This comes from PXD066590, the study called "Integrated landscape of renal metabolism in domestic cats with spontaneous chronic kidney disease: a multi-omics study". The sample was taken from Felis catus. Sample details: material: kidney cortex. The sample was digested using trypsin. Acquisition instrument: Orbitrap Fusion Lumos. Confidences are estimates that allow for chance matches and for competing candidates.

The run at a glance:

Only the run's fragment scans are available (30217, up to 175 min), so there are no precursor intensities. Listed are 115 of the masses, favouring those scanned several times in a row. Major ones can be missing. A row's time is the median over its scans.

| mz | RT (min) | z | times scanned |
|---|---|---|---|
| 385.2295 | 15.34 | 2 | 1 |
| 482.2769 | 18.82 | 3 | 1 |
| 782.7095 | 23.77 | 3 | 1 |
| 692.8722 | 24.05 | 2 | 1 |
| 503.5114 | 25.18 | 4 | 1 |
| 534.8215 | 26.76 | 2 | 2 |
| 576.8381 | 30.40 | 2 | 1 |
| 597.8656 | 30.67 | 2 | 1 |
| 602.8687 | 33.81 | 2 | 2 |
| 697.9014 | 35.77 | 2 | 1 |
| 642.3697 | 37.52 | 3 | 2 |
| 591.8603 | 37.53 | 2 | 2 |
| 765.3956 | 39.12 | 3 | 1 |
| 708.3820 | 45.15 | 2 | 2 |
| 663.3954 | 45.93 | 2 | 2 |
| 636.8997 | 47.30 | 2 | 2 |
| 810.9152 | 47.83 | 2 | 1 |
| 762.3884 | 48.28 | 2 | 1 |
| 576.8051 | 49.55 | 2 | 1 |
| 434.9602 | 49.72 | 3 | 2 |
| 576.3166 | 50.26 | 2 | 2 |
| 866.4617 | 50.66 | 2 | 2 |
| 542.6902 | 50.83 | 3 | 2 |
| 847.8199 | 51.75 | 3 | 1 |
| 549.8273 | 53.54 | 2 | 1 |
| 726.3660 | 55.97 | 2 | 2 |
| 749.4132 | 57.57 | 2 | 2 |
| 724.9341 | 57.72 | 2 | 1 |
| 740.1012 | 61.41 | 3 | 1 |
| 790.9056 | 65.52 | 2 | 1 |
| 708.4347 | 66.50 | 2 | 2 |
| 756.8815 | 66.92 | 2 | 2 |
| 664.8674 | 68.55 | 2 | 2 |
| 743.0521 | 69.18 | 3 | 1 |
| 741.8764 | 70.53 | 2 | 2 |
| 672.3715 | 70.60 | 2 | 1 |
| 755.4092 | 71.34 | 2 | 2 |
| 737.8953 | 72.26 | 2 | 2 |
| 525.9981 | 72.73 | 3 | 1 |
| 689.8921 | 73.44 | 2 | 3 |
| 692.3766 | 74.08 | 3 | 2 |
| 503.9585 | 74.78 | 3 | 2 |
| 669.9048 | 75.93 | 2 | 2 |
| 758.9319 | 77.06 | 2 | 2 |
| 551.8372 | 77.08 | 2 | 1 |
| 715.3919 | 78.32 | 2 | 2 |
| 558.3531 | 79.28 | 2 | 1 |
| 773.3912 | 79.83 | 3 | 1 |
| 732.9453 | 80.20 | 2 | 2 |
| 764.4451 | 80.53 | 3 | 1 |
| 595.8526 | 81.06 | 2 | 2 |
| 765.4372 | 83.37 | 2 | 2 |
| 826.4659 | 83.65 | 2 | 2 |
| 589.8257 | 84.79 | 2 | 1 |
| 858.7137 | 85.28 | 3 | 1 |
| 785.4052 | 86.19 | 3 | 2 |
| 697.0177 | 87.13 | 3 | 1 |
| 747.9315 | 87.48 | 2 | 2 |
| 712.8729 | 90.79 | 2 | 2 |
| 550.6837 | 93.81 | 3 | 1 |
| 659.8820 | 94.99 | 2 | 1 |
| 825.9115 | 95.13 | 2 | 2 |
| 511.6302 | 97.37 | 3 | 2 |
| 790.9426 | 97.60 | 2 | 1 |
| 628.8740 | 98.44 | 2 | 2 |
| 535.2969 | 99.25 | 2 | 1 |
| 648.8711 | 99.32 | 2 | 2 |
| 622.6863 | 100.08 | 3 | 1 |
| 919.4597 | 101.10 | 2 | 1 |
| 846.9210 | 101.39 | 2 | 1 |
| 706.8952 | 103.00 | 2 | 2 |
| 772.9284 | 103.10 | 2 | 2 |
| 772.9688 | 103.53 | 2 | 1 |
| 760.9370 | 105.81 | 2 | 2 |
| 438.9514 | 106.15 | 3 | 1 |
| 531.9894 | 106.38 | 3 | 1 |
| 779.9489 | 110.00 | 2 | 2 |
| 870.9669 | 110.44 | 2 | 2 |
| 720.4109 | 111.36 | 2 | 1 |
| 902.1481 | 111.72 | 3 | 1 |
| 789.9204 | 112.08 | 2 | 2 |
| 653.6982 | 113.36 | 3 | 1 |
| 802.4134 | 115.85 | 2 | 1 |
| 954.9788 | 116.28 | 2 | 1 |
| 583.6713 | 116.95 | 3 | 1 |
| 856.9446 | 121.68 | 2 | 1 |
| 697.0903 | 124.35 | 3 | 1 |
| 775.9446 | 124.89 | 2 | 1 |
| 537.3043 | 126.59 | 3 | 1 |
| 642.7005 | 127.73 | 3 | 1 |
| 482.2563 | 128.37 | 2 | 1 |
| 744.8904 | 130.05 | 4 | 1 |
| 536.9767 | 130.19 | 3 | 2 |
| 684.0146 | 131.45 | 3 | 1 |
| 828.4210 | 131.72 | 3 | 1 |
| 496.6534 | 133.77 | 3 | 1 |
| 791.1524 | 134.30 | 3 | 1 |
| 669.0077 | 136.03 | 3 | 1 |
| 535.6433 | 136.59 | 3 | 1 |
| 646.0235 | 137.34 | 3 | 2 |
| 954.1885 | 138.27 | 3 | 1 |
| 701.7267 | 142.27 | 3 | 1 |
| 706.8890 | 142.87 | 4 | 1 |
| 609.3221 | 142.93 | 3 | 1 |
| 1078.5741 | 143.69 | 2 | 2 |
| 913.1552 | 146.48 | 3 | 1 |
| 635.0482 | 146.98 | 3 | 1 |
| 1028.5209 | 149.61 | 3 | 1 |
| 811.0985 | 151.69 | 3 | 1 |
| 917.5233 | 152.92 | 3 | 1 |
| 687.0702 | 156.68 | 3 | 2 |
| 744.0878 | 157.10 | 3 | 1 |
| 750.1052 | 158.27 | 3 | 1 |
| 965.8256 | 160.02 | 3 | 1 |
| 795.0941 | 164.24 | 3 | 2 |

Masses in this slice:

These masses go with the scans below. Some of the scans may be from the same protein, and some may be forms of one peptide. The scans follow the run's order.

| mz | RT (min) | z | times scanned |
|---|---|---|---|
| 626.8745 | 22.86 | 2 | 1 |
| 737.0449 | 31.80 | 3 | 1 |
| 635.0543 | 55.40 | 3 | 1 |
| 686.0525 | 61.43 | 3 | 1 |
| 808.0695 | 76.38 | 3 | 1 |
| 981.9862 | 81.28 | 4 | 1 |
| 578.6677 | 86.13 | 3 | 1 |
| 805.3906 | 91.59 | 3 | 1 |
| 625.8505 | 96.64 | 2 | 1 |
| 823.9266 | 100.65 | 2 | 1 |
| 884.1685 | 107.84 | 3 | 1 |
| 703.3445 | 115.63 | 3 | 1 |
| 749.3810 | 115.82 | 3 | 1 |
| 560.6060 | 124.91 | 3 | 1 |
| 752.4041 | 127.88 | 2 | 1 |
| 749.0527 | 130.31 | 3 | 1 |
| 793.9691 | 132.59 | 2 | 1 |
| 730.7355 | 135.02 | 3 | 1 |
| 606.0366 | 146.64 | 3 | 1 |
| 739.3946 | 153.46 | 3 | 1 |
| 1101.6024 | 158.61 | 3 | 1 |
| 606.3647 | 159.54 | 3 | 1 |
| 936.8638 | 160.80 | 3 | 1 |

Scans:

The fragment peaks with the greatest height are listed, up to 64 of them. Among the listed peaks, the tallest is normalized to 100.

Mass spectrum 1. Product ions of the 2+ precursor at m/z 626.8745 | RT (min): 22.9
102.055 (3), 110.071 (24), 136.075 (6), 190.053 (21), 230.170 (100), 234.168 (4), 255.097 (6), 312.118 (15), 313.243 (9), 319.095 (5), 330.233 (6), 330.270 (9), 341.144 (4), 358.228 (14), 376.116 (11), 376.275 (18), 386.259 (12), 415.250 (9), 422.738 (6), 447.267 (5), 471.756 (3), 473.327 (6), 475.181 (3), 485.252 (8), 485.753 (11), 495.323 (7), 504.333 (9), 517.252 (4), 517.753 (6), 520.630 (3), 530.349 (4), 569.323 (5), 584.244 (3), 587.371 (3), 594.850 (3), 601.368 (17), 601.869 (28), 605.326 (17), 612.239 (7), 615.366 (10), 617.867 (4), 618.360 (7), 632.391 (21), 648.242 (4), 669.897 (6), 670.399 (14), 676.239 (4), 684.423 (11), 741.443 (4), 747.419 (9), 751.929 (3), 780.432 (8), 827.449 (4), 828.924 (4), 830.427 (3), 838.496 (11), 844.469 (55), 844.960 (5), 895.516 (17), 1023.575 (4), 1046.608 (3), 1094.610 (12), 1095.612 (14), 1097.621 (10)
Proposed sequence: (+229.16)-QGPGPGGPK(+229.16), very strong, 99%
Source protein: RRM domain-containing protein (SFPQ, A0ABI7ZG06)
Labelled peaks: y1 (376.28) | y2 (473.33) | y3 (530.35) | y4 (587.37) | y5 (684.42) | y6 (741.44) | y7 (838.50) | y8 (895.52) | b1 (358.23) | b2 (415.25) | b4 (569.32) | a1 (330.23) | prec-H2O 2+ (617.87) | prec-NH3 2+ (618.36) | whole tag (230.17)

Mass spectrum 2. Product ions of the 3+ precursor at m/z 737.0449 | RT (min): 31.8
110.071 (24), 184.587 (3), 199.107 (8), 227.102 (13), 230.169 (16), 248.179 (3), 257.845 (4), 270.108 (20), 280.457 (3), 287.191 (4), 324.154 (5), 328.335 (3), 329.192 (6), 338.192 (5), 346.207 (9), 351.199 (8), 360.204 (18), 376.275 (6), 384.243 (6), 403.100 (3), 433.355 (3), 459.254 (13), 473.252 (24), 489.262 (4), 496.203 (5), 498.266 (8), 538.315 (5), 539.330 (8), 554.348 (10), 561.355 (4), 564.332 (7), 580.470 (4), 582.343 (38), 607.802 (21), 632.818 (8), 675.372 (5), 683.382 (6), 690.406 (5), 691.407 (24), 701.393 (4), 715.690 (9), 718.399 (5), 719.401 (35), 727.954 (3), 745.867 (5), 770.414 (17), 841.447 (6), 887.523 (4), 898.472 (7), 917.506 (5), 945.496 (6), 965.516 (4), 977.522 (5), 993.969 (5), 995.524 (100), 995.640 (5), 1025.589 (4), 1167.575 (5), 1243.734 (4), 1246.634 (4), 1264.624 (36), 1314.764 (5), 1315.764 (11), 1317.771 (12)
Proposed sequence: (+229.16)-GPPTHPEPGDPGASGSPLPGR, very strong, 99%
Source protein: Pro-interleukin-16 (IL16, A0ABI7ZW72)
Labelled peaks: y3 (329.19) | y5 (539.33) | y7 (683.38) | y8 (770.41) | y9 (841.45) | y10 (898.47) | y11 (995.52) | y11 2+ (498.27) | y13 (1167.58) | y14 (1264.62) | y14 2+ (632.82) | y16 2+ (745.87) | b1 (287.19) | b2 (384.24) | b4 (582.34) | b5 (719.40) | b5 2+ (360.20) | b7 (945.50) | b7 2+ (473.25) | b10 2+ (607.80) | y11-H2O (977.52) | y11-H2O 2+ (489.26) | b4-H2O (564.33) | b5-H2O (701.39) | b5-H2O 2+ (351.20) | a4 (554.35) | a5 (691.41) | a7 (917.51) | int PT (199.11) | int PE (227.10) | int PGD (270.11) | int PEP (324.15) | int PEPGD (496.20) | immonium H (110.07) | whole tag (230.17)

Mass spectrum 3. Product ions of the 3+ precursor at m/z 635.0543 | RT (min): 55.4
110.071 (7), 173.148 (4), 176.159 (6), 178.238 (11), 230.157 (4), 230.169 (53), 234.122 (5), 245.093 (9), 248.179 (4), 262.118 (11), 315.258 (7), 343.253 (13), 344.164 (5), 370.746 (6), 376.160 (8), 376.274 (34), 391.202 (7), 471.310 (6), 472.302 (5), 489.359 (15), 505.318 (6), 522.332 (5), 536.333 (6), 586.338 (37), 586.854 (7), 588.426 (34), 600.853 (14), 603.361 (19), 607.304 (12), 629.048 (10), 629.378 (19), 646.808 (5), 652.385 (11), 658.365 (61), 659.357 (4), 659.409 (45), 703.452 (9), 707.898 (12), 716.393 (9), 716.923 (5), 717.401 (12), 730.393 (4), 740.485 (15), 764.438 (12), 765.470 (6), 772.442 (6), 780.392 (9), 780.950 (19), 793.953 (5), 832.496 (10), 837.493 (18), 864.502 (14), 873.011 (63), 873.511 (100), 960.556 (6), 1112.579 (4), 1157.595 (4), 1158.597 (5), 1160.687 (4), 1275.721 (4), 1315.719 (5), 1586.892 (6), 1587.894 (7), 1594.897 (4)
Proposed sequence: (+229.16)-LQDK(+229.16)QEDVLK(+229.16), very strong, 99%
Source protein: Ig-like domain-containing protein (BCAM, A0ABI7Y6U1)
Labelled peaks: y1 (376.27) | y2 (489.36) | y3 (588.43) | y4 (703.45) | y5 (832.50) | y6 (960.56) | y7 2+ (659.41) | y8 2+ (716.92) | y9 2+ (780.95) | b1 (343.25) | b2 (471.31) | b3 (586.34) | b4 2+ (472.30) | b5 2+ (536.33) | b6 2+ (600.85) | b7 (1315.72) | b7 2+ (658.37) | b8 2+ (707.90) | b9 2+ (764.44) | y9-NH3 2+ (772.44) | a1 (315.26) | prec-H2O 3+ (629.05) | prec-NH3 3+ (629.38) | int DK(+229.16)QE (730.39) | whole tag (230.17)

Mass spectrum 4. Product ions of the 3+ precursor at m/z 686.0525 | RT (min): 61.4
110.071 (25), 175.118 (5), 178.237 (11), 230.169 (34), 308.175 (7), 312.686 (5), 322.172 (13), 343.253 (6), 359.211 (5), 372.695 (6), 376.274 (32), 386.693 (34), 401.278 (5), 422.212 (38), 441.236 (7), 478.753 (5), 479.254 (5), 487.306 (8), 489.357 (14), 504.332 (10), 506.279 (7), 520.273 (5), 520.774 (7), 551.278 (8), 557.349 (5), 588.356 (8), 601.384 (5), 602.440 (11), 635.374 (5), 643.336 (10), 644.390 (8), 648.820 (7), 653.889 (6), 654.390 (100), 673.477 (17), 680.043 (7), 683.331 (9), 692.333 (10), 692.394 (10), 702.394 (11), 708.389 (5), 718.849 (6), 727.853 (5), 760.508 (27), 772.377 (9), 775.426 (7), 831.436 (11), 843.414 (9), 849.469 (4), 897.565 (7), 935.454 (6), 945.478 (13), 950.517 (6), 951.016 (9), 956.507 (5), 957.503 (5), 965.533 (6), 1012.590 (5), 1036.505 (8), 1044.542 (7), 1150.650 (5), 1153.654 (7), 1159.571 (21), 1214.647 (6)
Proposed sequence: (+229.16)-ASSLNENVDHSALLK(+229.16), very strong, 99%
Source protein: PDZ domain-containing protein (PPP1R9B, A0ABI7YZX7)
Labelled peaks: y1 (376.27) | y2 (489.36) | y3 (602.44) | y4 (673.48) | y5 (760.51) | y6 (897.57) | y7 (1012.59) | b4 (588.36) | b5 (702.39) | b6 (831.44) | b7 (945.48) | b8 (1044.54) | b9 (1159.57) | b10 2+ (648.82) | b11 2+ (692.33) | b12 2+ (727.85) | b11-H2O 2+ (683.33) | b12-H2O 2+ (718.85) | prec-H2O 3+ (680.04) | immonium H (110.07) | whole tag (230.17)
Likely co-fragmented peptide: (+229.16)-EFHEAITC(+57.02)M(+15.99)GMQK(+229.16) [z=3] - y2 (504.33) | b2 (506.28) | y3 (635.37) | b3 (643.34) | y4 (692.39) | b4 (772.38) | b5 (843.41)

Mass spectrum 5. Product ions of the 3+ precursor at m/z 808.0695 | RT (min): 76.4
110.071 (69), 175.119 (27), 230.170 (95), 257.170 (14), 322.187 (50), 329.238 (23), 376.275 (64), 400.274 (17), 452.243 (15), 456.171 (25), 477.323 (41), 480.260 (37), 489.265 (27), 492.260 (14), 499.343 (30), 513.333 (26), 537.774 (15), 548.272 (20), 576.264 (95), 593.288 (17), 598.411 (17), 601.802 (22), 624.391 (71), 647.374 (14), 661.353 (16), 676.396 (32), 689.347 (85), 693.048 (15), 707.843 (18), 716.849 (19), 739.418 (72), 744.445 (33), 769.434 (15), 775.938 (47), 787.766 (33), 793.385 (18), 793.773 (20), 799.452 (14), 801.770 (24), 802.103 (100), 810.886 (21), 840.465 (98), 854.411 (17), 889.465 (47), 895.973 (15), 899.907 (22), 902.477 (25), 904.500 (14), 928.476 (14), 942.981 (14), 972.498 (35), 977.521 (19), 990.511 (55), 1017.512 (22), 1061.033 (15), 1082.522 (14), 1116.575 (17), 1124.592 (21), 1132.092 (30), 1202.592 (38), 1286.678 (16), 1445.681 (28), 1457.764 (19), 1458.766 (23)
Proposed sequence: (+229.16)-GC(+57.02)EIISTPDQDHTDFTK(+229.16), very strong, 99%
Source protein: Thiamin pyrophosphokinase thiamin-binding domain-containing protein (TPK1, A0ABI7Y128)
Labelled peaks: y1 (376.28) | y2 (477.32) | y3 (624.39) | y4 (739.42) | y5 (840.47) | y6 (977.52) | y6 2+ (489.27) | y10 2+ (716.85) | y12 2+ (810.89) | b3 (576.26) | b4 (689.35) | b6 (889.47) | b7 (990.51) | b9 (1202.59) | b11 (1445.68) | b14 2+ (899.91) | y6-H2O 2+ (480.26) | y7-H2O 2+ (537.77) | y8-H2O 2+ (601.80) | y10-H2O 2+ (707.84) | b7-H2O (972.50) | a3 (548.27) | a4 (661.35) | int PDQD (456.17) | immonium H (110.07) | whole tag (230.17)

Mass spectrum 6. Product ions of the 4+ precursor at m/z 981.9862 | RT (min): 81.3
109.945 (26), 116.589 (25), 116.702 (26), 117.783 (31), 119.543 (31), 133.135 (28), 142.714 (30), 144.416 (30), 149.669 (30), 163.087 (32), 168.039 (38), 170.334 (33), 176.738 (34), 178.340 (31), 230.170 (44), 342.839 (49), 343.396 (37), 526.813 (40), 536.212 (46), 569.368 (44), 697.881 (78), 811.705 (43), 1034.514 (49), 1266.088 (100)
Proposed sequence: (+229.16)-WSDNAPHK(+229.16)PNYSPDK(+229.16)YPAEGLEENYC(+57.02)R, weak, 60%
Source protein: Plasminogen (PLG, A0ABI7ZLQ3), if the peptide is right
Labelled peaks: y19 2+ (1266.09) | b8 2+ (697.88) | b14 2+ (1034.51) | whole tag (230.17)

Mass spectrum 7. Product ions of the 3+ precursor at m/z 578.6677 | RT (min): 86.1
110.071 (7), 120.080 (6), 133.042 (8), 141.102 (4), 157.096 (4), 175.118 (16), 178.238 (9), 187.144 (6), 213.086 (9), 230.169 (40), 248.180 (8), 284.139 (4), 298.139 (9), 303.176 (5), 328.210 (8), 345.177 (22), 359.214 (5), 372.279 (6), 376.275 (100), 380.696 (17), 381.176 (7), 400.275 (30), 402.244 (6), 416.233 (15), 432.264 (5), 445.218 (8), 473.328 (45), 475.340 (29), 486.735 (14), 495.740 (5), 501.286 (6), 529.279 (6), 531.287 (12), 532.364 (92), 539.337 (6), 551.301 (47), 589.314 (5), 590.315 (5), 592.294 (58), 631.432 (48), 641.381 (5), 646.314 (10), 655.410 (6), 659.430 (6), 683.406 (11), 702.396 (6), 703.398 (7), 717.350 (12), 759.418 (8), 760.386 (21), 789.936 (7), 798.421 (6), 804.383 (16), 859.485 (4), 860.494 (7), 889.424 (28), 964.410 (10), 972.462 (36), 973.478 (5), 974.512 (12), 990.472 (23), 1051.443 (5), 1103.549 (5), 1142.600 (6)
Proposed sequence: (+229.16)-TTC(+57.02)PAETLVGVK(+229.16), very strong, 99%
Source protein: A kinase-anchoring proteins AKAP-5 and AKAP-12 calmodulin (CaM)-binding domain-containing protein (AKAP12, A0ABI7Y1Y1)
Labelled peaks: y1 (376.28) | y2 (475.34) | y3 (532.36) | y4 (631.43) | y11 2+ (702.40) | b2 (432.26) | b3 (592.29) | b5 (760.39) | b6 (889.42) | b7 (990.47) | b8 (1103.55) | b7-H2O (972.46) | int VG (157.10) | int PAE (298.14) | immonium C(cam) (133.04) | whole tag (230.17)

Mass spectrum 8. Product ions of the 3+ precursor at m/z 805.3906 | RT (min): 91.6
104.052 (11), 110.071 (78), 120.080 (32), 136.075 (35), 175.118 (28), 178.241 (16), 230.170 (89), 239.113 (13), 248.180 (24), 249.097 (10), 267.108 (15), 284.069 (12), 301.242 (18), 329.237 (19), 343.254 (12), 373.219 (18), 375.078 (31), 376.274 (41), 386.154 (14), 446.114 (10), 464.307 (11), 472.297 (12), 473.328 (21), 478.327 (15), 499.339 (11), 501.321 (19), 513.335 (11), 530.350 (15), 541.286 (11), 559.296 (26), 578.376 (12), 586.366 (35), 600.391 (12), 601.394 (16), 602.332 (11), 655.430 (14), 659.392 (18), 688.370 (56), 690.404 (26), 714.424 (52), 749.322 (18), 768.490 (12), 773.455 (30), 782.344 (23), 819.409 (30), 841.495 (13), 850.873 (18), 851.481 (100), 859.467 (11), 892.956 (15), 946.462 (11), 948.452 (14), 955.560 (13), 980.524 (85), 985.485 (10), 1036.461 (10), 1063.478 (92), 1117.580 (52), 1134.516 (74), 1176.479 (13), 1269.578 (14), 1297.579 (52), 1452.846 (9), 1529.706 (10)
Proposed sequence: (+229.16)-LESEMEDAYHEHQANLLR, very strong, 99%
Source protein: RRM domain-containing protein (SFPQ, A0ABI7ZG06)
Labelled peaks: y1 (175.12) | y5 (586.37) | y6 (714.42) | y7 (851.48) | y8 (980.52) | y9 (1117.58) | y9 2+ (559.30) | y17 2+ (1036.46) | b1 (343.25) | b2 (472.30) | b4 (688.37) | b5 (819.41) | b6 (948.45) | b7 (1063.48) | b8 (1134.52) | b9 (1297.58) | b11 2+ (782.34) | b12 2+ (850.87) | a9 (1269.58) | int HE-CO (239.11) | int HE-H2O (249.10) | int HE (267.11) | immonium M (104.05) | immonium H (110.07) | immonium Y (136.08) | whole tag (230.17)

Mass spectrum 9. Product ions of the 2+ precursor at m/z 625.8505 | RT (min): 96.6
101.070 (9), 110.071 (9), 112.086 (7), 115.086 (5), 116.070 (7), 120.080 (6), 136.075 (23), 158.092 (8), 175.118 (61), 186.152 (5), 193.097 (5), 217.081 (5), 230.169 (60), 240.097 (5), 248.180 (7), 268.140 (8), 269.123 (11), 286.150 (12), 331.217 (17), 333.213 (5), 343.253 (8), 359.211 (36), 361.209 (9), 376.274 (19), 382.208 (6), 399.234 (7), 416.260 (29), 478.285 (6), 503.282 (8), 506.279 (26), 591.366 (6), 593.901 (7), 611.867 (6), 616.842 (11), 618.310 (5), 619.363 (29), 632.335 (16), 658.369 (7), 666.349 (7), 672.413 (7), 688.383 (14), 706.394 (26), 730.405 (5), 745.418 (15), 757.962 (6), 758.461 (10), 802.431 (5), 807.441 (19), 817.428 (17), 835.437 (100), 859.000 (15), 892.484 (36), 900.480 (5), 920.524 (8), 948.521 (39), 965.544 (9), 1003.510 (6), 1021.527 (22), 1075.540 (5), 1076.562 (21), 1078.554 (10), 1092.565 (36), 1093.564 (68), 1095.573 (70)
Proposed sequence: (+229.16)-EFLSELQR, very strong, 99%
Source protein: a variant or close relative of Septin 11 (SEPTIN11, A0ABI8A0Q8)
Labelled peaks: y1 (175.12) | y3 (416.26) | y5 (632.34) | y6 (745.42) | y7 (892.48) | b1 (359.21) | b2 (506.28) | b3 (619.36) | b4 (706.39) | b5 (835.44) | b6 (948.52) | y1-NH3 (158.09) | y2-NH3 (286.15) | y3-NH3 (399.23) | b4-H2O (688.38) | b5-H2O (817.43) | a1 (331.22) | a2 (478.29) | a3 (591.37) | a5 (807.44) | a6 (920.52) | prec-H2O 2+ (616.84) | int SE (217.08) | immonium Q (101.07) | immonium R-NH3 (112.09) | immonium F (120.08) | whole tag (230.17)

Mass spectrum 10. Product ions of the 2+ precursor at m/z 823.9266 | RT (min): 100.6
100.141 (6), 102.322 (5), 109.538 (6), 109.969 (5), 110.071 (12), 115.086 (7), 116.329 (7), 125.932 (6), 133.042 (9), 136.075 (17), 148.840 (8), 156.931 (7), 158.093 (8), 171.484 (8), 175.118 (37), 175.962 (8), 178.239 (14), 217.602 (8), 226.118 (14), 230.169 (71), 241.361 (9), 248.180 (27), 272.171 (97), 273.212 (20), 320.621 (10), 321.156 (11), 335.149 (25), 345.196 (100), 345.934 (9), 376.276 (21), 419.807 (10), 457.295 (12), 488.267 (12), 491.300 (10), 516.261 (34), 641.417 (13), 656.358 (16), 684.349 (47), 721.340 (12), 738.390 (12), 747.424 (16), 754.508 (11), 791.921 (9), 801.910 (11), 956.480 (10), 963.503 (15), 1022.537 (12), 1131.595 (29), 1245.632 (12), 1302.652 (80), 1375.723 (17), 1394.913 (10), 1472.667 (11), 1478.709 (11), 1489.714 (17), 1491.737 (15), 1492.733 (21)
Proposed sequence: (+229.16)-N(+0.98)GNPAPQITWYR, very strong, 99%
Source protein: Ig-like domain-containing protein (BCAM, A0ABI7Y6U1)
Labelled peaks: y1 (175.12) | y5 (738.39) | y7 (963.50) | y9 (1131.60) | y10 (1245.63) | y11 (1302.65) | b1 (345.20) | b3 (516.26) | b5 (684.35) | b8 (1022.54) | y1-NH3 (158.09) | y2-NH3 (321.16) | a3 (488.27) | a5 (656.36) | immonium Y (136.08) | whole tag (230.17)

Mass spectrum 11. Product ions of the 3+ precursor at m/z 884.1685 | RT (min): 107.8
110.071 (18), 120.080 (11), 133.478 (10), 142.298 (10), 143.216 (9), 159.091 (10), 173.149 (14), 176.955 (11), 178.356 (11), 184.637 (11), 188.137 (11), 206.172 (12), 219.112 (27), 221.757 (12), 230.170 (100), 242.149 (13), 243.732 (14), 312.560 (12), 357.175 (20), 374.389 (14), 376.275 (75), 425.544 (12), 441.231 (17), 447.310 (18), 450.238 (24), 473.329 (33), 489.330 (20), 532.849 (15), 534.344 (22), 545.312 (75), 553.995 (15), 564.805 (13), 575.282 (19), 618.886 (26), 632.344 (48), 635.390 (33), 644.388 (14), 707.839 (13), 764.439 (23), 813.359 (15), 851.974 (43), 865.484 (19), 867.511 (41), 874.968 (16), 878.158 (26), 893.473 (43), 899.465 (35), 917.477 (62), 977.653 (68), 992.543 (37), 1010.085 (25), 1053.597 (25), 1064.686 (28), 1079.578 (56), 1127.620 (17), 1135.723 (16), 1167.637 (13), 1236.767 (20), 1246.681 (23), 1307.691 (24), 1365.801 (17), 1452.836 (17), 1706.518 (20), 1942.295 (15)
Proposed sequence: (+229.16)-SLDSPTSPLASETASPFK(+229.16)K(+229.16), very strong, 99%
Source protein: A kinase-anchoring proteins AKAP-5 and AKAP-12 calmodulin (CaM)-binding domain-containing protein (AKAP12, A0ABI7Y1Y1)
Labelled peaks: y1 (376.28) | y4 (977.65) | y4 2+ (489.33) | y5 (1064.69) | y5 2+ (532.85) | y6 (1135.72) | y7 (1236.77) | y7 2+ (618.89) | y8 (1365.80) | y9 (1452.84) | y12 2+ (867.51) | y15 2+ (1010.09) | y16 2+ (1053.60) | y18 2+ (1167.64) | b3 (545.31) | b4 (632.34) | b7 (917.48) | b9 (1127.62) | b7-H2O (899.47) | prec-H2O 3+ (878.16) | int TASP (357.18) | immonium F (120.08) | whole tag (230.17)

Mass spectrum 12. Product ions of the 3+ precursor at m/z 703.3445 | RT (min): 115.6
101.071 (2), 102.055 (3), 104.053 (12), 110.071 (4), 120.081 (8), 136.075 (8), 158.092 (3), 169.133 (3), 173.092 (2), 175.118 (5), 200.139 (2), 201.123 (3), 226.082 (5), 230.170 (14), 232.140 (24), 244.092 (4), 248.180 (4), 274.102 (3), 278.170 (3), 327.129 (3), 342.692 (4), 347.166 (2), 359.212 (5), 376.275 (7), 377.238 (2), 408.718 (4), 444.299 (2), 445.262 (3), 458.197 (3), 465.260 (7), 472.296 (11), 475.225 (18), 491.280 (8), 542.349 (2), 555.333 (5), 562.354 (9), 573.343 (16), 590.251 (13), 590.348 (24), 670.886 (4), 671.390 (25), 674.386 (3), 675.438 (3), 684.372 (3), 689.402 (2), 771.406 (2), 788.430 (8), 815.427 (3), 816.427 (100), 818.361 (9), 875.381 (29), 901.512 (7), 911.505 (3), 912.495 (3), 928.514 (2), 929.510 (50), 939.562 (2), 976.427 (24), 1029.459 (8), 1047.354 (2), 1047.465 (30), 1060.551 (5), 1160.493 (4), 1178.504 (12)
Proposed sequence: unknown

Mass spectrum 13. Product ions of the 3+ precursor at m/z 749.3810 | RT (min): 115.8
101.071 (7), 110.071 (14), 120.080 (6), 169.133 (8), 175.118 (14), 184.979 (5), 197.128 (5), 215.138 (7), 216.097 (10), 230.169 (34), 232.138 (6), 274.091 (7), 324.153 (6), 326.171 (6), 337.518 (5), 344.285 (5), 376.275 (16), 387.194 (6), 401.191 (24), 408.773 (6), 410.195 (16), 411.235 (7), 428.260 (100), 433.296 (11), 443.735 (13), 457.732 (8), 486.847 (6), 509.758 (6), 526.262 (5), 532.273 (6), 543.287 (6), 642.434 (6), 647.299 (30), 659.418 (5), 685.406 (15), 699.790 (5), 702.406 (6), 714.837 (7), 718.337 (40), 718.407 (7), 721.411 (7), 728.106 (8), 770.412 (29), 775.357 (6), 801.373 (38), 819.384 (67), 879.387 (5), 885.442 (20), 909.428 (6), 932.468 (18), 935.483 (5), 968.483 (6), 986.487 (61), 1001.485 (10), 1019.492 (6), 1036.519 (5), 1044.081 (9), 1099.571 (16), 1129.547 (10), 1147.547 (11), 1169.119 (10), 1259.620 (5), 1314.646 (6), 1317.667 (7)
Proposed sequence: (+229.16)-AC(+57.02)ADATLSQITN(+0.98)NIDPVGR, very strong, 98%
Source protein: G protein subunit beta 1 (GNB1, A0ABI8AFL9)
Labelled peaks: y1 (175.12) | y2 (232.14) | y4 (428.26) | y5 (543.29) | y7 (770.41) | y8 (885.44) | y9 (986.49) | y10 (1099.57) | b3 (532.27) | b4 (647.30) | b5 (718.34) | b6 (819.38) | b7 (932.47) | b8 (1019.49) | b9 (1147.55) | y4-NH3 (411.24) | y5-NH3 (526.26) | y9-H2O (968.48) | b6-H2O (801.37) | b8-H2O (1001.49) | b9-H2O (1129.55) | int PV-CO (169.13) | int PV (197.13) | int TL (215.14) | int SQ (216.10) | int IDP (326.17) | immonium Q (101.07) | whole tag (230.17)

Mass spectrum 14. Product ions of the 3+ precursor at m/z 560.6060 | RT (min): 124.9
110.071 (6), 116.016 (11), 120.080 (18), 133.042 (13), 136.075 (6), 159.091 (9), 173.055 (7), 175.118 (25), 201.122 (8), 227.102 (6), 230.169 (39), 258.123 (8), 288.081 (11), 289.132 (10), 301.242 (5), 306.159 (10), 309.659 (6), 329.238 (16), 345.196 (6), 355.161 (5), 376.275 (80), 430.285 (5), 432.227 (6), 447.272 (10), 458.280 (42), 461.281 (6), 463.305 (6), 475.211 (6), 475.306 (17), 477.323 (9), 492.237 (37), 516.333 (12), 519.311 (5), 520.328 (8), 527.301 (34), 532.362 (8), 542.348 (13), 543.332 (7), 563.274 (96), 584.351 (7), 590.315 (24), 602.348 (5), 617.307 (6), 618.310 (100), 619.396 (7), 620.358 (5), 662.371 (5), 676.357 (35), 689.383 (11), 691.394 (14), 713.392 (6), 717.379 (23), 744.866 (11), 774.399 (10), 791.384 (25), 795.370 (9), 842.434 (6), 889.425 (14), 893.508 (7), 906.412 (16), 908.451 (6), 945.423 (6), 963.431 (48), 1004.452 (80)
Proposed sequence: (+229.16)-VEC(+57.02)VGDDIAWMR, very strong, 99%
Source protein: phosphoenolpyruvate carboxykinase (GTP) (PCK2, A0ABI7ZXR9)
Labelled peaks: y1 (175.12) | y2 (306.16) | y3 (492.24) | y4 (563.27) | y5 (676.36) | y6 (791.38) | y7 (906.41) | y8 (963.43) | b1 (329.24) | b2 (458.28) | b3 (618.31) | b4 (717.38) | b5 (774.40) | b6 (889.43) | b7 (1004.45) | y2-NH3 (289.13) | y3-NH3 (475.21) | y8-H2O (945.42) | a1 (301.24) | a2 (430.29) | a3 (590.32) | a4 (689.38) | int GD (173.06) | int AW (258.12) | int GDD (288.08) | immonium C(cam) (133.04) | immonium W (159.09) | whole tag (230.17)

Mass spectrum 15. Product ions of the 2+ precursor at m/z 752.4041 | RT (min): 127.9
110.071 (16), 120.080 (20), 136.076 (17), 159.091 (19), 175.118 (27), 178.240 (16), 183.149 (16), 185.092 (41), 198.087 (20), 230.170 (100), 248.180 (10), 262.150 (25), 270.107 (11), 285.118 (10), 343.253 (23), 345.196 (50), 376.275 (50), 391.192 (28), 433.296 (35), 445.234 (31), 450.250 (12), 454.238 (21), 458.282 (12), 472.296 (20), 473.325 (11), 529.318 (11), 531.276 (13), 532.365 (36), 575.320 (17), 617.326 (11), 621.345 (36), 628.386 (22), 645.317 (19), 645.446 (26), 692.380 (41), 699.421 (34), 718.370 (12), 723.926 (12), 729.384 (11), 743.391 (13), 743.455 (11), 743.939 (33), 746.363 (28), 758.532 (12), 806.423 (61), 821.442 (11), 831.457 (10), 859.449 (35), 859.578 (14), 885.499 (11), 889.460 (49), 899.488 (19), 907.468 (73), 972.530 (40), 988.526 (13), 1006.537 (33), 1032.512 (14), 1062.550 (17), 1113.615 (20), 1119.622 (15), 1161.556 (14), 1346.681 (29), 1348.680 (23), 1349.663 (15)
Proposed sequence: (+229.16)-LEGVAWLDESR, very strong, 99%
Source protein: IRF tryptophan pentad repeat domain-containing protein (IRF3, A0ABI7ZN67)
Labelled peaks: y1 (175.12) | y2 (262.15) | y3 (391.19) | y9 (1032.51) | y10 (1161.56) | b1 (343.25) | b2 (472.30) | b3 (529.32) | b4 (628.39) | b5 (699.42) | b6 (885.50) | b8 (1113.62) | prec-H2O 2+ (743.39) | immonium W (159.09) | whole tag (230.17)
Likely co-fragmented peptide: (+229.16)-DWNTLIVGK(+229.16) [z=2] - y1 (376.28) | y2 (433.30) | b2 (531.28) | y3 (532.37) | b3 (645.32) | y4 (645.45) | b4 (746.36) | y5 (758.53) | b5 (859.45) | y6 (859.58) | b6 (972.53)

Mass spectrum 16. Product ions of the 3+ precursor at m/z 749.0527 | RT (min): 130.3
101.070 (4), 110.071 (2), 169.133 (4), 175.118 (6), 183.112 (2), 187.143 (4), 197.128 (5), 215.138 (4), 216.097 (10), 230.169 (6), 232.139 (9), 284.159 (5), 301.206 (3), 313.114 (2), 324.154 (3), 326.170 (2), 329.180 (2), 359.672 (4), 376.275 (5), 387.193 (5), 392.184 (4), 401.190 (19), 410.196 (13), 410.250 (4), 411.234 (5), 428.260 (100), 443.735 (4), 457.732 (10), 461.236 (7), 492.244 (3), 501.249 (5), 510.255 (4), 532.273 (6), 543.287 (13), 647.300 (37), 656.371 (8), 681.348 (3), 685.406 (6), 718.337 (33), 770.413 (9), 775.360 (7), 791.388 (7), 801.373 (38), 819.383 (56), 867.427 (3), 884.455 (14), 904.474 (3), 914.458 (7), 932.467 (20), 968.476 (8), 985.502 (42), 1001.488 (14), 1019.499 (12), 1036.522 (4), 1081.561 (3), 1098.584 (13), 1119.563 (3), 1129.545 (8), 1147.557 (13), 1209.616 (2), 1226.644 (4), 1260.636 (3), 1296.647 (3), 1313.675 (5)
Against scan 13, the neutral mass is about 0.98 Da lighter. Shared peaks include scan 13's b7, b8, b9, y1, y2, y4, y5 and y7. Shifted by that mass: scan 13's y8 to 884.46, y9 to 985.50, y10 to 1098.58.
Proposed sequence: (+229.16)-AC(+57.02)ADATLSQITNNIDPVGR, very strong, 99%
Source protein: G protein subunit beta 1 (GNB1, A0ABI8AFL9)
Labelled peaks: y1 (175.12) | y2 (232.14) | y4 (428.26) | y5 (543.29) | y6 (656.37) | y7 (770.41) | y8 (884.46) | y9 (985.50) | y10 (1098.58) | y11 (1226.64) | y12 (1313.68) | b1 (301.21) | b2 (461.24) | b3 (532.27) | b4 (647.30) | b5 (718.34) | b6 (819.38) | b7 (932.47) | b8 (1019.50) | b9 (1147.56) | b10 (1260.64) | y4-H2O (410.25) | y4-NH3 (411.23) | y8-NH3 (867.43) | y9-NH3 (968.48) | y10-NH3 (1081.56) | y11-NH3 (1209.62) | y12-NH3 (1296.65) | b6-H2O (801.37) | b7-H2O (914.46) | b8-H2O (1001.49) | b9-H2O (1129.55) | a6 (791.39) | a7 (904.47) | a9 (1119.56) | int PV-CO (169.13) | int TL-CO (187.14) | int PV (197.13) | int TL (215.14) | int SQ (216.10) | int IDP (326.17) | int LSQ (329.18) | immonium Q (101.07) | whole tag (230.17)

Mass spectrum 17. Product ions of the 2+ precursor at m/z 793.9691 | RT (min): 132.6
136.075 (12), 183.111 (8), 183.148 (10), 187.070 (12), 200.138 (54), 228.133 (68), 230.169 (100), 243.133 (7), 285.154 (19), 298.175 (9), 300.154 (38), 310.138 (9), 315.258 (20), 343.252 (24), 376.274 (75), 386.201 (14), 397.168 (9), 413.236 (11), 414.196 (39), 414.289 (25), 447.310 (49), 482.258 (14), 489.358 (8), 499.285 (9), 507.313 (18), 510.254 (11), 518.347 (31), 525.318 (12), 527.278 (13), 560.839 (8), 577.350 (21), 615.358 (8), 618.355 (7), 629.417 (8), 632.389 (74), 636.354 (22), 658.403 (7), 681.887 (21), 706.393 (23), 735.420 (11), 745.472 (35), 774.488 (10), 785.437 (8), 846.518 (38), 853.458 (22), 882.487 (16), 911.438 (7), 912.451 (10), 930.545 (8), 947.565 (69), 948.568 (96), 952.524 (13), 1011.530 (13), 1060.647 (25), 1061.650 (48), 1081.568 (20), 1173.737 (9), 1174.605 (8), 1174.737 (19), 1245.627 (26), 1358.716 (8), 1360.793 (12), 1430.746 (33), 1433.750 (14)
Proposed sequence: NLGELITTLNAAK(+229.16), very strong, 99%
Source protein: Triosephosphate isomerase (USP5, A0ABI7XRR2)
Labelled peaks: y1 (376.27) | y2 (447.31) | y3 (518.35) | y4 (632.39) | y5 (745.47) | y6 (846.52) | y7 (947.57) | y8 (1060.65) | y9 (1173.74) | b2 (228.13) | b3 (285.15) | b4 (414.20) | b5 (527.28) | y4-NH3 (615.36) | y7-NH3 (930.55) | b4-NH3 (397.17) | b5-NH3 (510.25) | a2 (200.14) | a4 (386.20) | a5 (499.29) | int GE (187.07) | int EL (243.13) | int LGE (300.15) | int LGEL (413.24) | whole tag (230.17)

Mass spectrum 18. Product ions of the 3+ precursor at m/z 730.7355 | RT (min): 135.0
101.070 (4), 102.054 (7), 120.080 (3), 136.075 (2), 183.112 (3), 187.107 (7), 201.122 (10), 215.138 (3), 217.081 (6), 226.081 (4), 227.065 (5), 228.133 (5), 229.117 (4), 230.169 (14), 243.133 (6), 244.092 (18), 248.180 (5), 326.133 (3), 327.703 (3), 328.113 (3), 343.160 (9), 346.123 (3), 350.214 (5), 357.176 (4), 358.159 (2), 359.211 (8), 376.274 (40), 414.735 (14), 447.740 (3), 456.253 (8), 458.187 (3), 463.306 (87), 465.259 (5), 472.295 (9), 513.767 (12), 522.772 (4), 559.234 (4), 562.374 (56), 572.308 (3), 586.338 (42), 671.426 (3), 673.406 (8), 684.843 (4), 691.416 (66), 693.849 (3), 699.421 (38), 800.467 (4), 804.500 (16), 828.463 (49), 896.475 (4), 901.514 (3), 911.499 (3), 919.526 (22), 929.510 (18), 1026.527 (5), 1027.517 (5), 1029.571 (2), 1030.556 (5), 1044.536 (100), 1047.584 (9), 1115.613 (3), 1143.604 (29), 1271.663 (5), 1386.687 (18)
Proposed sequence: (+229.16)-ELNLETDVQDIEVSK(+229.16), very strong, 99%
Source protein: Plasminogen (PLG, A0ABI7ZLQ3)
Labelled peaks: y1 (376.27) | y2 (463.31) | y3 (562.37) | y4 (691.42) | y5 (804.50) | y6 (919.53) | y7 (1047.58) | b1 (359.21) | b2 (472.30) | b3 (586.34) | b4 (699.42) | b5 (828.46) | b6 (929.51) | b7 (1044.54) | b8 (1143.60) | b9 (1271.66) | b10 (1386.69) | y4-H2O (673.41) | y6-H2O (901.51) | y7-H2O (1029.57) | y7-NH3 (1030.56) | b6-H2O (911.50) | b7-H2O (1026.53) | b7-NH3 (1027.52) | a4 (671.43) | a5 (800.47) | a8 (1115.61) | int VS (187.11) | int DI-CO (201.12) | int LE-CO (215.14) | int TD (217.08) | int LN (228.13) | int DI (229.12) | int LE (243.13) | int QD (244.09) | int ETD-H2O (328.11) | int DVQ (343.16) | int ETD (346.12) | int NLE (357.18) | int DIE (358.16) | int DVQD (458.19) | immonium Q (101.07) | immonium E (102.05) | whole tag (230.17)

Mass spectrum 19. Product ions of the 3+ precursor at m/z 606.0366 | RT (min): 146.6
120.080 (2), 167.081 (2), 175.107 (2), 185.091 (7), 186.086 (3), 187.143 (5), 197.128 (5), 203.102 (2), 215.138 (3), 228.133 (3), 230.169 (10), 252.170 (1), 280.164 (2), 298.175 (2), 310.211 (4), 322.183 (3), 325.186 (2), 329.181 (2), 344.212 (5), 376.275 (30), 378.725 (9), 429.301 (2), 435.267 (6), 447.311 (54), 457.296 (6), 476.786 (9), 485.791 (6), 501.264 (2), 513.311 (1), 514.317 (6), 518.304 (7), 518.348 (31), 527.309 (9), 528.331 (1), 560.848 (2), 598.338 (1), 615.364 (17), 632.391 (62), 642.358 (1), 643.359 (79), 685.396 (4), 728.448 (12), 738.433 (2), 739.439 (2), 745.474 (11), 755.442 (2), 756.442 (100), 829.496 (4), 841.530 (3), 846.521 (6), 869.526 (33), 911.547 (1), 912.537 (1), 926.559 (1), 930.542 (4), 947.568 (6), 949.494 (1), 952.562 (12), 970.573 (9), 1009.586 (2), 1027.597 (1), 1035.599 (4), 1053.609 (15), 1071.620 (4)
Relative to scan 17, the neutral mass is about 229.16 Da heavier. Shared peaks include that scan's y1, y2, y3, y4, y5, y6 and y7. Shifted by that mass: that scan's b2 to 457.30, b3 to 514.32, b4 to 643.36, b5 to 756.44.
Proposed sequence: (+229.16)-NLGELITTLNAAK(+229.16), very strong, 99%
Source protein: Triosephosphate isomerase (USP5, A0ABI7XRR2)
Labelled peaks: y1 (376.28) | y2 (447.31) | y3 (518.35) | y4 (632.39) | y5 (745.47) | y6 (846.52) | y7 (947.57) | b1 (344.21) | b2 (457.30) | b3 (514.32) | b4 (643.36) | b5 (756.44) | b6 (869.53) | b7 (970.57) | b8 (1071.62) | y4-NH3 (615.36) | y5-NH3 (728.45) | y6-NH3 (829.50) | y7-NH3 (930.54) | b5-H2O (738.43) | b7-H2O (952.56) | b8-H2O (1053.61) | a2 (429.30) | a6 (841.53) | int TT-CO (175.11) | int TT-H2O (185.09) | int NA (186.09) | int IT-CO (187.14) | int IT-H2O (197.13) | int TT (203.10) | int IT (215.14) | int LN (228.13) | int TLN (329.18) | whole tag (230.17)

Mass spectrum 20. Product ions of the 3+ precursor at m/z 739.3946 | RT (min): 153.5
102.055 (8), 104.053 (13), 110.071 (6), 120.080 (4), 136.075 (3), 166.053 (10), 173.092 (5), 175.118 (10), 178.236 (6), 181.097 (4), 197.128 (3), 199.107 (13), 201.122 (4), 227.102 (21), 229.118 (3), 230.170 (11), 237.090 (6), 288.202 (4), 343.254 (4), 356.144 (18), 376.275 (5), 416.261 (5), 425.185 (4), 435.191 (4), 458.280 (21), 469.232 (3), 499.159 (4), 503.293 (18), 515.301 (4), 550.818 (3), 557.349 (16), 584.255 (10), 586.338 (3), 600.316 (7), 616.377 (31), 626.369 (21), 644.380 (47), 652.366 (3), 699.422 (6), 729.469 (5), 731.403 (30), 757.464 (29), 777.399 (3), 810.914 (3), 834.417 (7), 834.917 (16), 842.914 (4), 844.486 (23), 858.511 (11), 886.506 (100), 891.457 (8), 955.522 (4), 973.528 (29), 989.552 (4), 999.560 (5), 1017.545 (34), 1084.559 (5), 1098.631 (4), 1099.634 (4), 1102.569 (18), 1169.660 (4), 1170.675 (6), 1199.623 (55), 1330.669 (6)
Proposed sequence: (+229.16)-LDVSIEMPEELDISQLR, very strong, 99%
Source protein: Triosephosphate isomerase (USP5, A0ABI7XRR2)
Labelled peaks: y1 (175.12) | y2 (288.20) | y3 (416.26) | y4 (503.29) | y5 (616.38) | y6 (731.40) | y7 (844.49) | y8 (973.53) | y9 (1102.57) | y10 (1199.62) | y10 2+ (600.32) | y11 (1330.67) | b1 (343.25) | b2 (458.28) | b3 (557.35) | b4 (644.38) | b5 (757.46) | b6 (886.51) | b7 (1017.55) | y8-H2O (955.52) | y9-H2O (1084.56) | b4-H2O (626.37) | a5 (729.47) | a6 (858.51) | a7 (989.55) | int PE-CO (199.11) | int SI (201.12) | int PE (227.10) | int LD (229.12) | int PEE (356.14) | int PEEL (469.23) | int PEELD (584.26) | immonium E (102.06) | immonium M (104.05) | whole tag (230.17)

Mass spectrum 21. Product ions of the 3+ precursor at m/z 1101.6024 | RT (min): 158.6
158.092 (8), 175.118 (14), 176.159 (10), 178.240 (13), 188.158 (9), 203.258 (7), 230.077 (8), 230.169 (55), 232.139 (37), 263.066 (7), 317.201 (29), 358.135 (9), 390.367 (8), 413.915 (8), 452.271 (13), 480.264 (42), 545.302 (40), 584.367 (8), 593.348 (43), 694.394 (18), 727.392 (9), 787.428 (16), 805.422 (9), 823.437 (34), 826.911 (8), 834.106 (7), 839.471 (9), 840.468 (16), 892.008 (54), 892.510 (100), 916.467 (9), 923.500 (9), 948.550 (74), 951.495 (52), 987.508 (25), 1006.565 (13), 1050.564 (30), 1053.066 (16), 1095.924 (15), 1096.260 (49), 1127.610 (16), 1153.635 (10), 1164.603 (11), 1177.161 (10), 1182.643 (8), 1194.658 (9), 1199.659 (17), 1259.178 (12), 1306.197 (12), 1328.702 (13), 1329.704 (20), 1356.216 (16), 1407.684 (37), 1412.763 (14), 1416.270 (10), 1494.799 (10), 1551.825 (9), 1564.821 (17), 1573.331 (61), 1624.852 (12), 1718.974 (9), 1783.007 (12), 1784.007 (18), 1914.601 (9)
Proposed sequence: (+229.16)-SYLTEQVNQDLPK(+229.16)EVLAELEALEGR, very strong, 99%
Source protein: phosphoenolpyruvate carboxykinase (GTP) (PCK2, A0ABI7ZXR9)
Labelled peaks: y1 (175.12) | y2 (232.14) | y5 (545.30) | y7 (787.43) | y8 (916.47) | y9 (987.51) | y11 (1199.66) | y12 (1328.70) | y14 (1783.01) | y14 2+ (892.01) | y15 2+ (948.55) | b1 (317.20) | b2 (480.26) | b3 (593.35) | b4 (694.39) | b5 (823.44) | b6 (951.50) | b7 (1050.56) | b8 (1164.60) | b10 (1407.68) | y1-NH3 (158.09) | y11-NH3 (1182.64) | b5-H2O (805.42) | a2 (452.27) | a6 (923.50) | prec-NH3 3+ (1095.92) | int NQD (358.14) | whole tag (230.17) | y14 2+ iso1 (892.51) | prec-NH3 3+ iso1 (1096.26) | y12 iso1 (1329.70) | y14 iso1 (1784.01)

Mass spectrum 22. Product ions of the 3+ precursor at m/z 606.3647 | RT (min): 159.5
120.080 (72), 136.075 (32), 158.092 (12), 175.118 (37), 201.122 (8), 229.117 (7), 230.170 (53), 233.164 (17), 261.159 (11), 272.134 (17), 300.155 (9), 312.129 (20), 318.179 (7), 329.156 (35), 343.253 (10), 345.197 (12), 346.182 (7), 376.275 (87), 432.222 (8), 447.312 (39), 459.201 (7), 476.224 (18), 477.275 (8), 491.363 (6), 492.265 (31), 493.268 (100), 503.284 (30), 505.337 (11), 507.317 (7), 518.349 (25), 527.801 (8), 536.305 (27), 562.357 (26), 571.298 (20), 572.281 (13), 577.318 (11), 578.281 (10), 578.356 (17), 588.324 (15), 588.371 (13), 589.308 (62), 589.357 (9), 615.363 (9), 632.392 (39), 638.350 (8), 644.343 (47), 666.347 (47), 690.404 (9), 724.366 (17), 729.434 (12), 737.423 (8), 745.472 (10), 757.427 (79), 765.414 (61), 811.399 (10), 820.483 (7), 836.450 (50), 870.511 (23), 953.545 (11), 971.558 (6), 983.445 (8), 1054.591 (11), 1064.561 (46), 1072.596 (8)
Relative to scan 19, the neutral mass is about 0.98 Da heavier. Recurring here: that scan's y1, y2, y3, y4 and y5. Shifted by that mass: scan 19's b1 to 345.20, b4 to 644.34, b5 to 757.43, b6 to 870.51, b7 to 971.56.
Proposed sequence: (+229.16)-N(+0.98)LGELITTLNAAK(+229.16), very strong, 99%
Source protein: Triosephosphate isomerase (USP5, A0ABI7XRR2)
Labelled peaks: y1 (376.28) | y2 (447.31) | y3 (518.35) | y4 (632.39) | y5 (745.47) | b1 (345.20) | b4 (644.34) | b5 (757.43) | b6 (870.51) | b7 (971.56) | b8 (1072.60) | y4-NH3 (615.36) | b7-H2O (953.55) | b8-H2O (1054.59) | a5 (729.43) | int LGE (300.16) | whole tag (230.17)

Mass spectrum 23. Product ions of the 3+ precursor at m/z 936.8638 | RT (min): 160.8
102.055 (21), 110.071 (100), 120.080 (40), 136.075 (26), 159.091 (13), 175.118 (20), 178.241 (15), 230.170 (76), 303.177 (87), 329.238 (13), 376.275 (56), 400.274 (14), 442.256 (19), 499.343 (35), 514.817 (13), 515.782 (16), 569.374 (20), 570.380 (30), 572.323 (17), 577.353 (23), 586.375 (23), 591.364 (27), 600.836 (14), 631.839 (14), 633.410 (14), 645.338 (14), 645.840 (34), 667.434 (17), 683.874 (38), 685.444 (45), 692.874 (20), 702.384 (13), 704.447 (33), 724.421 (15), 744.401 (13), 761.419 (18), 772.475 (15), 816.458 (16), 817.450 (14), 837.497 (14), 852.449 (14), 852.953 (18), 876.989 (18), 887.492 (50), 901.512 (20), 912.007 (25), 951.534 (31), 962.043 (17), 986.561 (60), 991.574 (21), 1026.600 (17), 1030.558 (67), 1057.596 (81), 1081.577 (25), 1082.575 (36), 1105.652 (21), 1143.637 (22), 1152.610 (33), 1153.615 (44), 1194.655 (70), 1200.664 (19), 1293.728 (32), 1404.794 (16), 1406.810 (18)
Proposed sequence: (+229.16)-VAVSVSEELGTTLVHAVAVTVVDGAR, very strong, 99%
Source protein: A kinase-anchoring proteins AKAP-5 and AKAP-12 calmodulin (CaM)-binding domain-containing protein (AKAP12, A0ABI7Y1Y1)
Labelled peaks: y1 (175.12) | y3 (303.18) | y8 (816.46) | y9 (887.49) | y10 (986.56) | y11 (1057.60) | y12 (1194.66) | y13 (1293.73) | y14 (1406.81) | b1 (329.24) | b2 (400.27) | b3 (499.34) | b4 (586.38) | b5 (685.44) | b6 (772.48) | b7 (901.51) | b8 (1030.56) | b9 (1143.64) | b10 (1200.66) | b16 2+ (912.01) | b5-H2O (667.43) | immonium E (102.06) | immonium H (110.07) | whole tag (230.17)

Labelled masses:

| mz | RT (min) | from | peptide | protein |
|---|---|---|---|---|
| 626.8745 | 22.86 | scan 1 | (+229.16)-QGPGPGGPK(+229.16) | SFPQ |
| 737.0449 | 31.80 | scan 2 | (+229.16)-GPPTHPEPGDPGASGSPLPGR | IL16 |
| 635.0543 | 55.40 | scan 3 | (+229.16)-LQDK(+229.16)QEDVLK(+229.16) | BCAM |
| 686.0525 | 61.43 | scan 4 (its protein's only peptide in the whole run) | (+229.16)-ASSLNENVDHSALLK(+229.16) | PPP1R9B (rests on one peptide) |
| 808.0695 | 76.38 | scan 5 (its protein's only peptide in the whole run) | (+229.16)-GC(+57.02)EIISTPDQDHTDFTK(+229.16) | TPK1 (rests on one peptide) |
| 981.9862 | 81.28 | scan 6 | (+229.16)-WSDNAPHK(+229.16)PNYSPDK(+229.16)YPAEGLEENYC(+57.02)R (uncertain) | PLG, if the peptide is right |
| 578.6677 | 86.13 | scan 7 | (+229.16)-TTC(+57.02)PAETLVGVK(+229.16) | AKAP12 |
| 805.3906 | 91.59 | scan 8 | (+229.16)-LESEMEDAYHEHQANLLR | SFPQ |
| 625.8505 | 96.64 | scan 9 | (+229.16)-EFLSELQR | a variant or close relative of SEPTIN11 |
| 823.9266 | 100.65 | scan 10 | (+229.16)-N(+0.98)GNPAPQITWYR | BCAM |
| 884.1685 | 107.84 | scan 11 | (+229.16)-SLDSPTSPLASETASPFK(+229.16)K(+229.16) | AKAP12 |
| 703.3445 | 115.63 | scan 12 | no label | - |
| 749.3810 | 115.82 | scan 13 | (+229.16)-AC(+57.02)ADATLSQITN(+0.98)NIDPVGR | GNB1 |
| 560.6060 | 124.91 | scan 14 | (+229.16)-VEC(+57.02)VGDDIAWMR | PCK2 |
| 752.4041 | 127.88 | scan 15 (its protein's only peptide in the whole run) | (+229.16)-LEGVAWLDESR | IRF3 (rests on one peptide) |
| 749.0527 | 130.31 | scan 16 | (+229.16)-AC(+57.02)ADATLSQITNNIDPVGR | GNB1 |
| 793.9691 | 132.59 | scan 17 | NLGELITTLNAAK(+229.16) | USP5 |
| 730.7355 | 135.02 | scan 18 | (+229.16)-ELNLETDVQDIEVSK(+229.16) | PLG |
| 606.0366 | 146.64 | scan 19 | (+229.16)-NLGELITTLNAAK(+229.16) | USP5 |
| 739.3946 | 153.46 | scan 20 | (+229.16)-LDVSIEMPEELDISQLR | USP5 |
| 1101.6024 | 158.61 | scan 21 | (+229.16)-SYLTEQVNQDLPK(+229.16)EVLAELEALEGR | PCK2 |
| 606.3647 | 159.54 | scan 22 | (+229.16)-N(+0.98)LGELITTLNAAK(+229.16) | USP5 |
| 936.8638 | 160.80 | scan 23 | (+229.16)-VAVSVSEELGTTLVHAVAVTVVDGAR | AKAP12 |

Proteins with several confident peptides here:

- Scans 1 and 8: 2 peptides of RRM domain-containing protein (SFPQ, A0ABI7ZG06). These scans cover residues 194-202 and 513-530 of its 701 residues.
- Scans 3 and 10: 2 peptides of Ig-like domain-containing protein (BCAM, A0ABI7Y6U1). These scans cover residues 169-180 and 299-308 of its 621 residues.
- Scans 7, 11 and 23: 3 peptides of A kinase-anchoring proteins AKAP-5 and AKAP-12 calmodulin (CaM)-binding domain-containing protein (AKAP12, A0ABI7Y1Y1). These scans cover residues 183-201, 770-795 and 1036-1047 of its 1675 residues.
- Scans 14 and 21: 2 peptides of phosphoenolpyruvate carboxykinase (GTP) (PCK2, A0ABI7ZXR9). These scans cover residues 323-334 and 612-636 of its 640 residues.
- Scans 17, 19, 20 and 22: 2 peptides of Triosephosphate isomerase (USP5, A0ABI7XRR2). These scans cover residues 620-636 and 862-874 of its 1090 residues.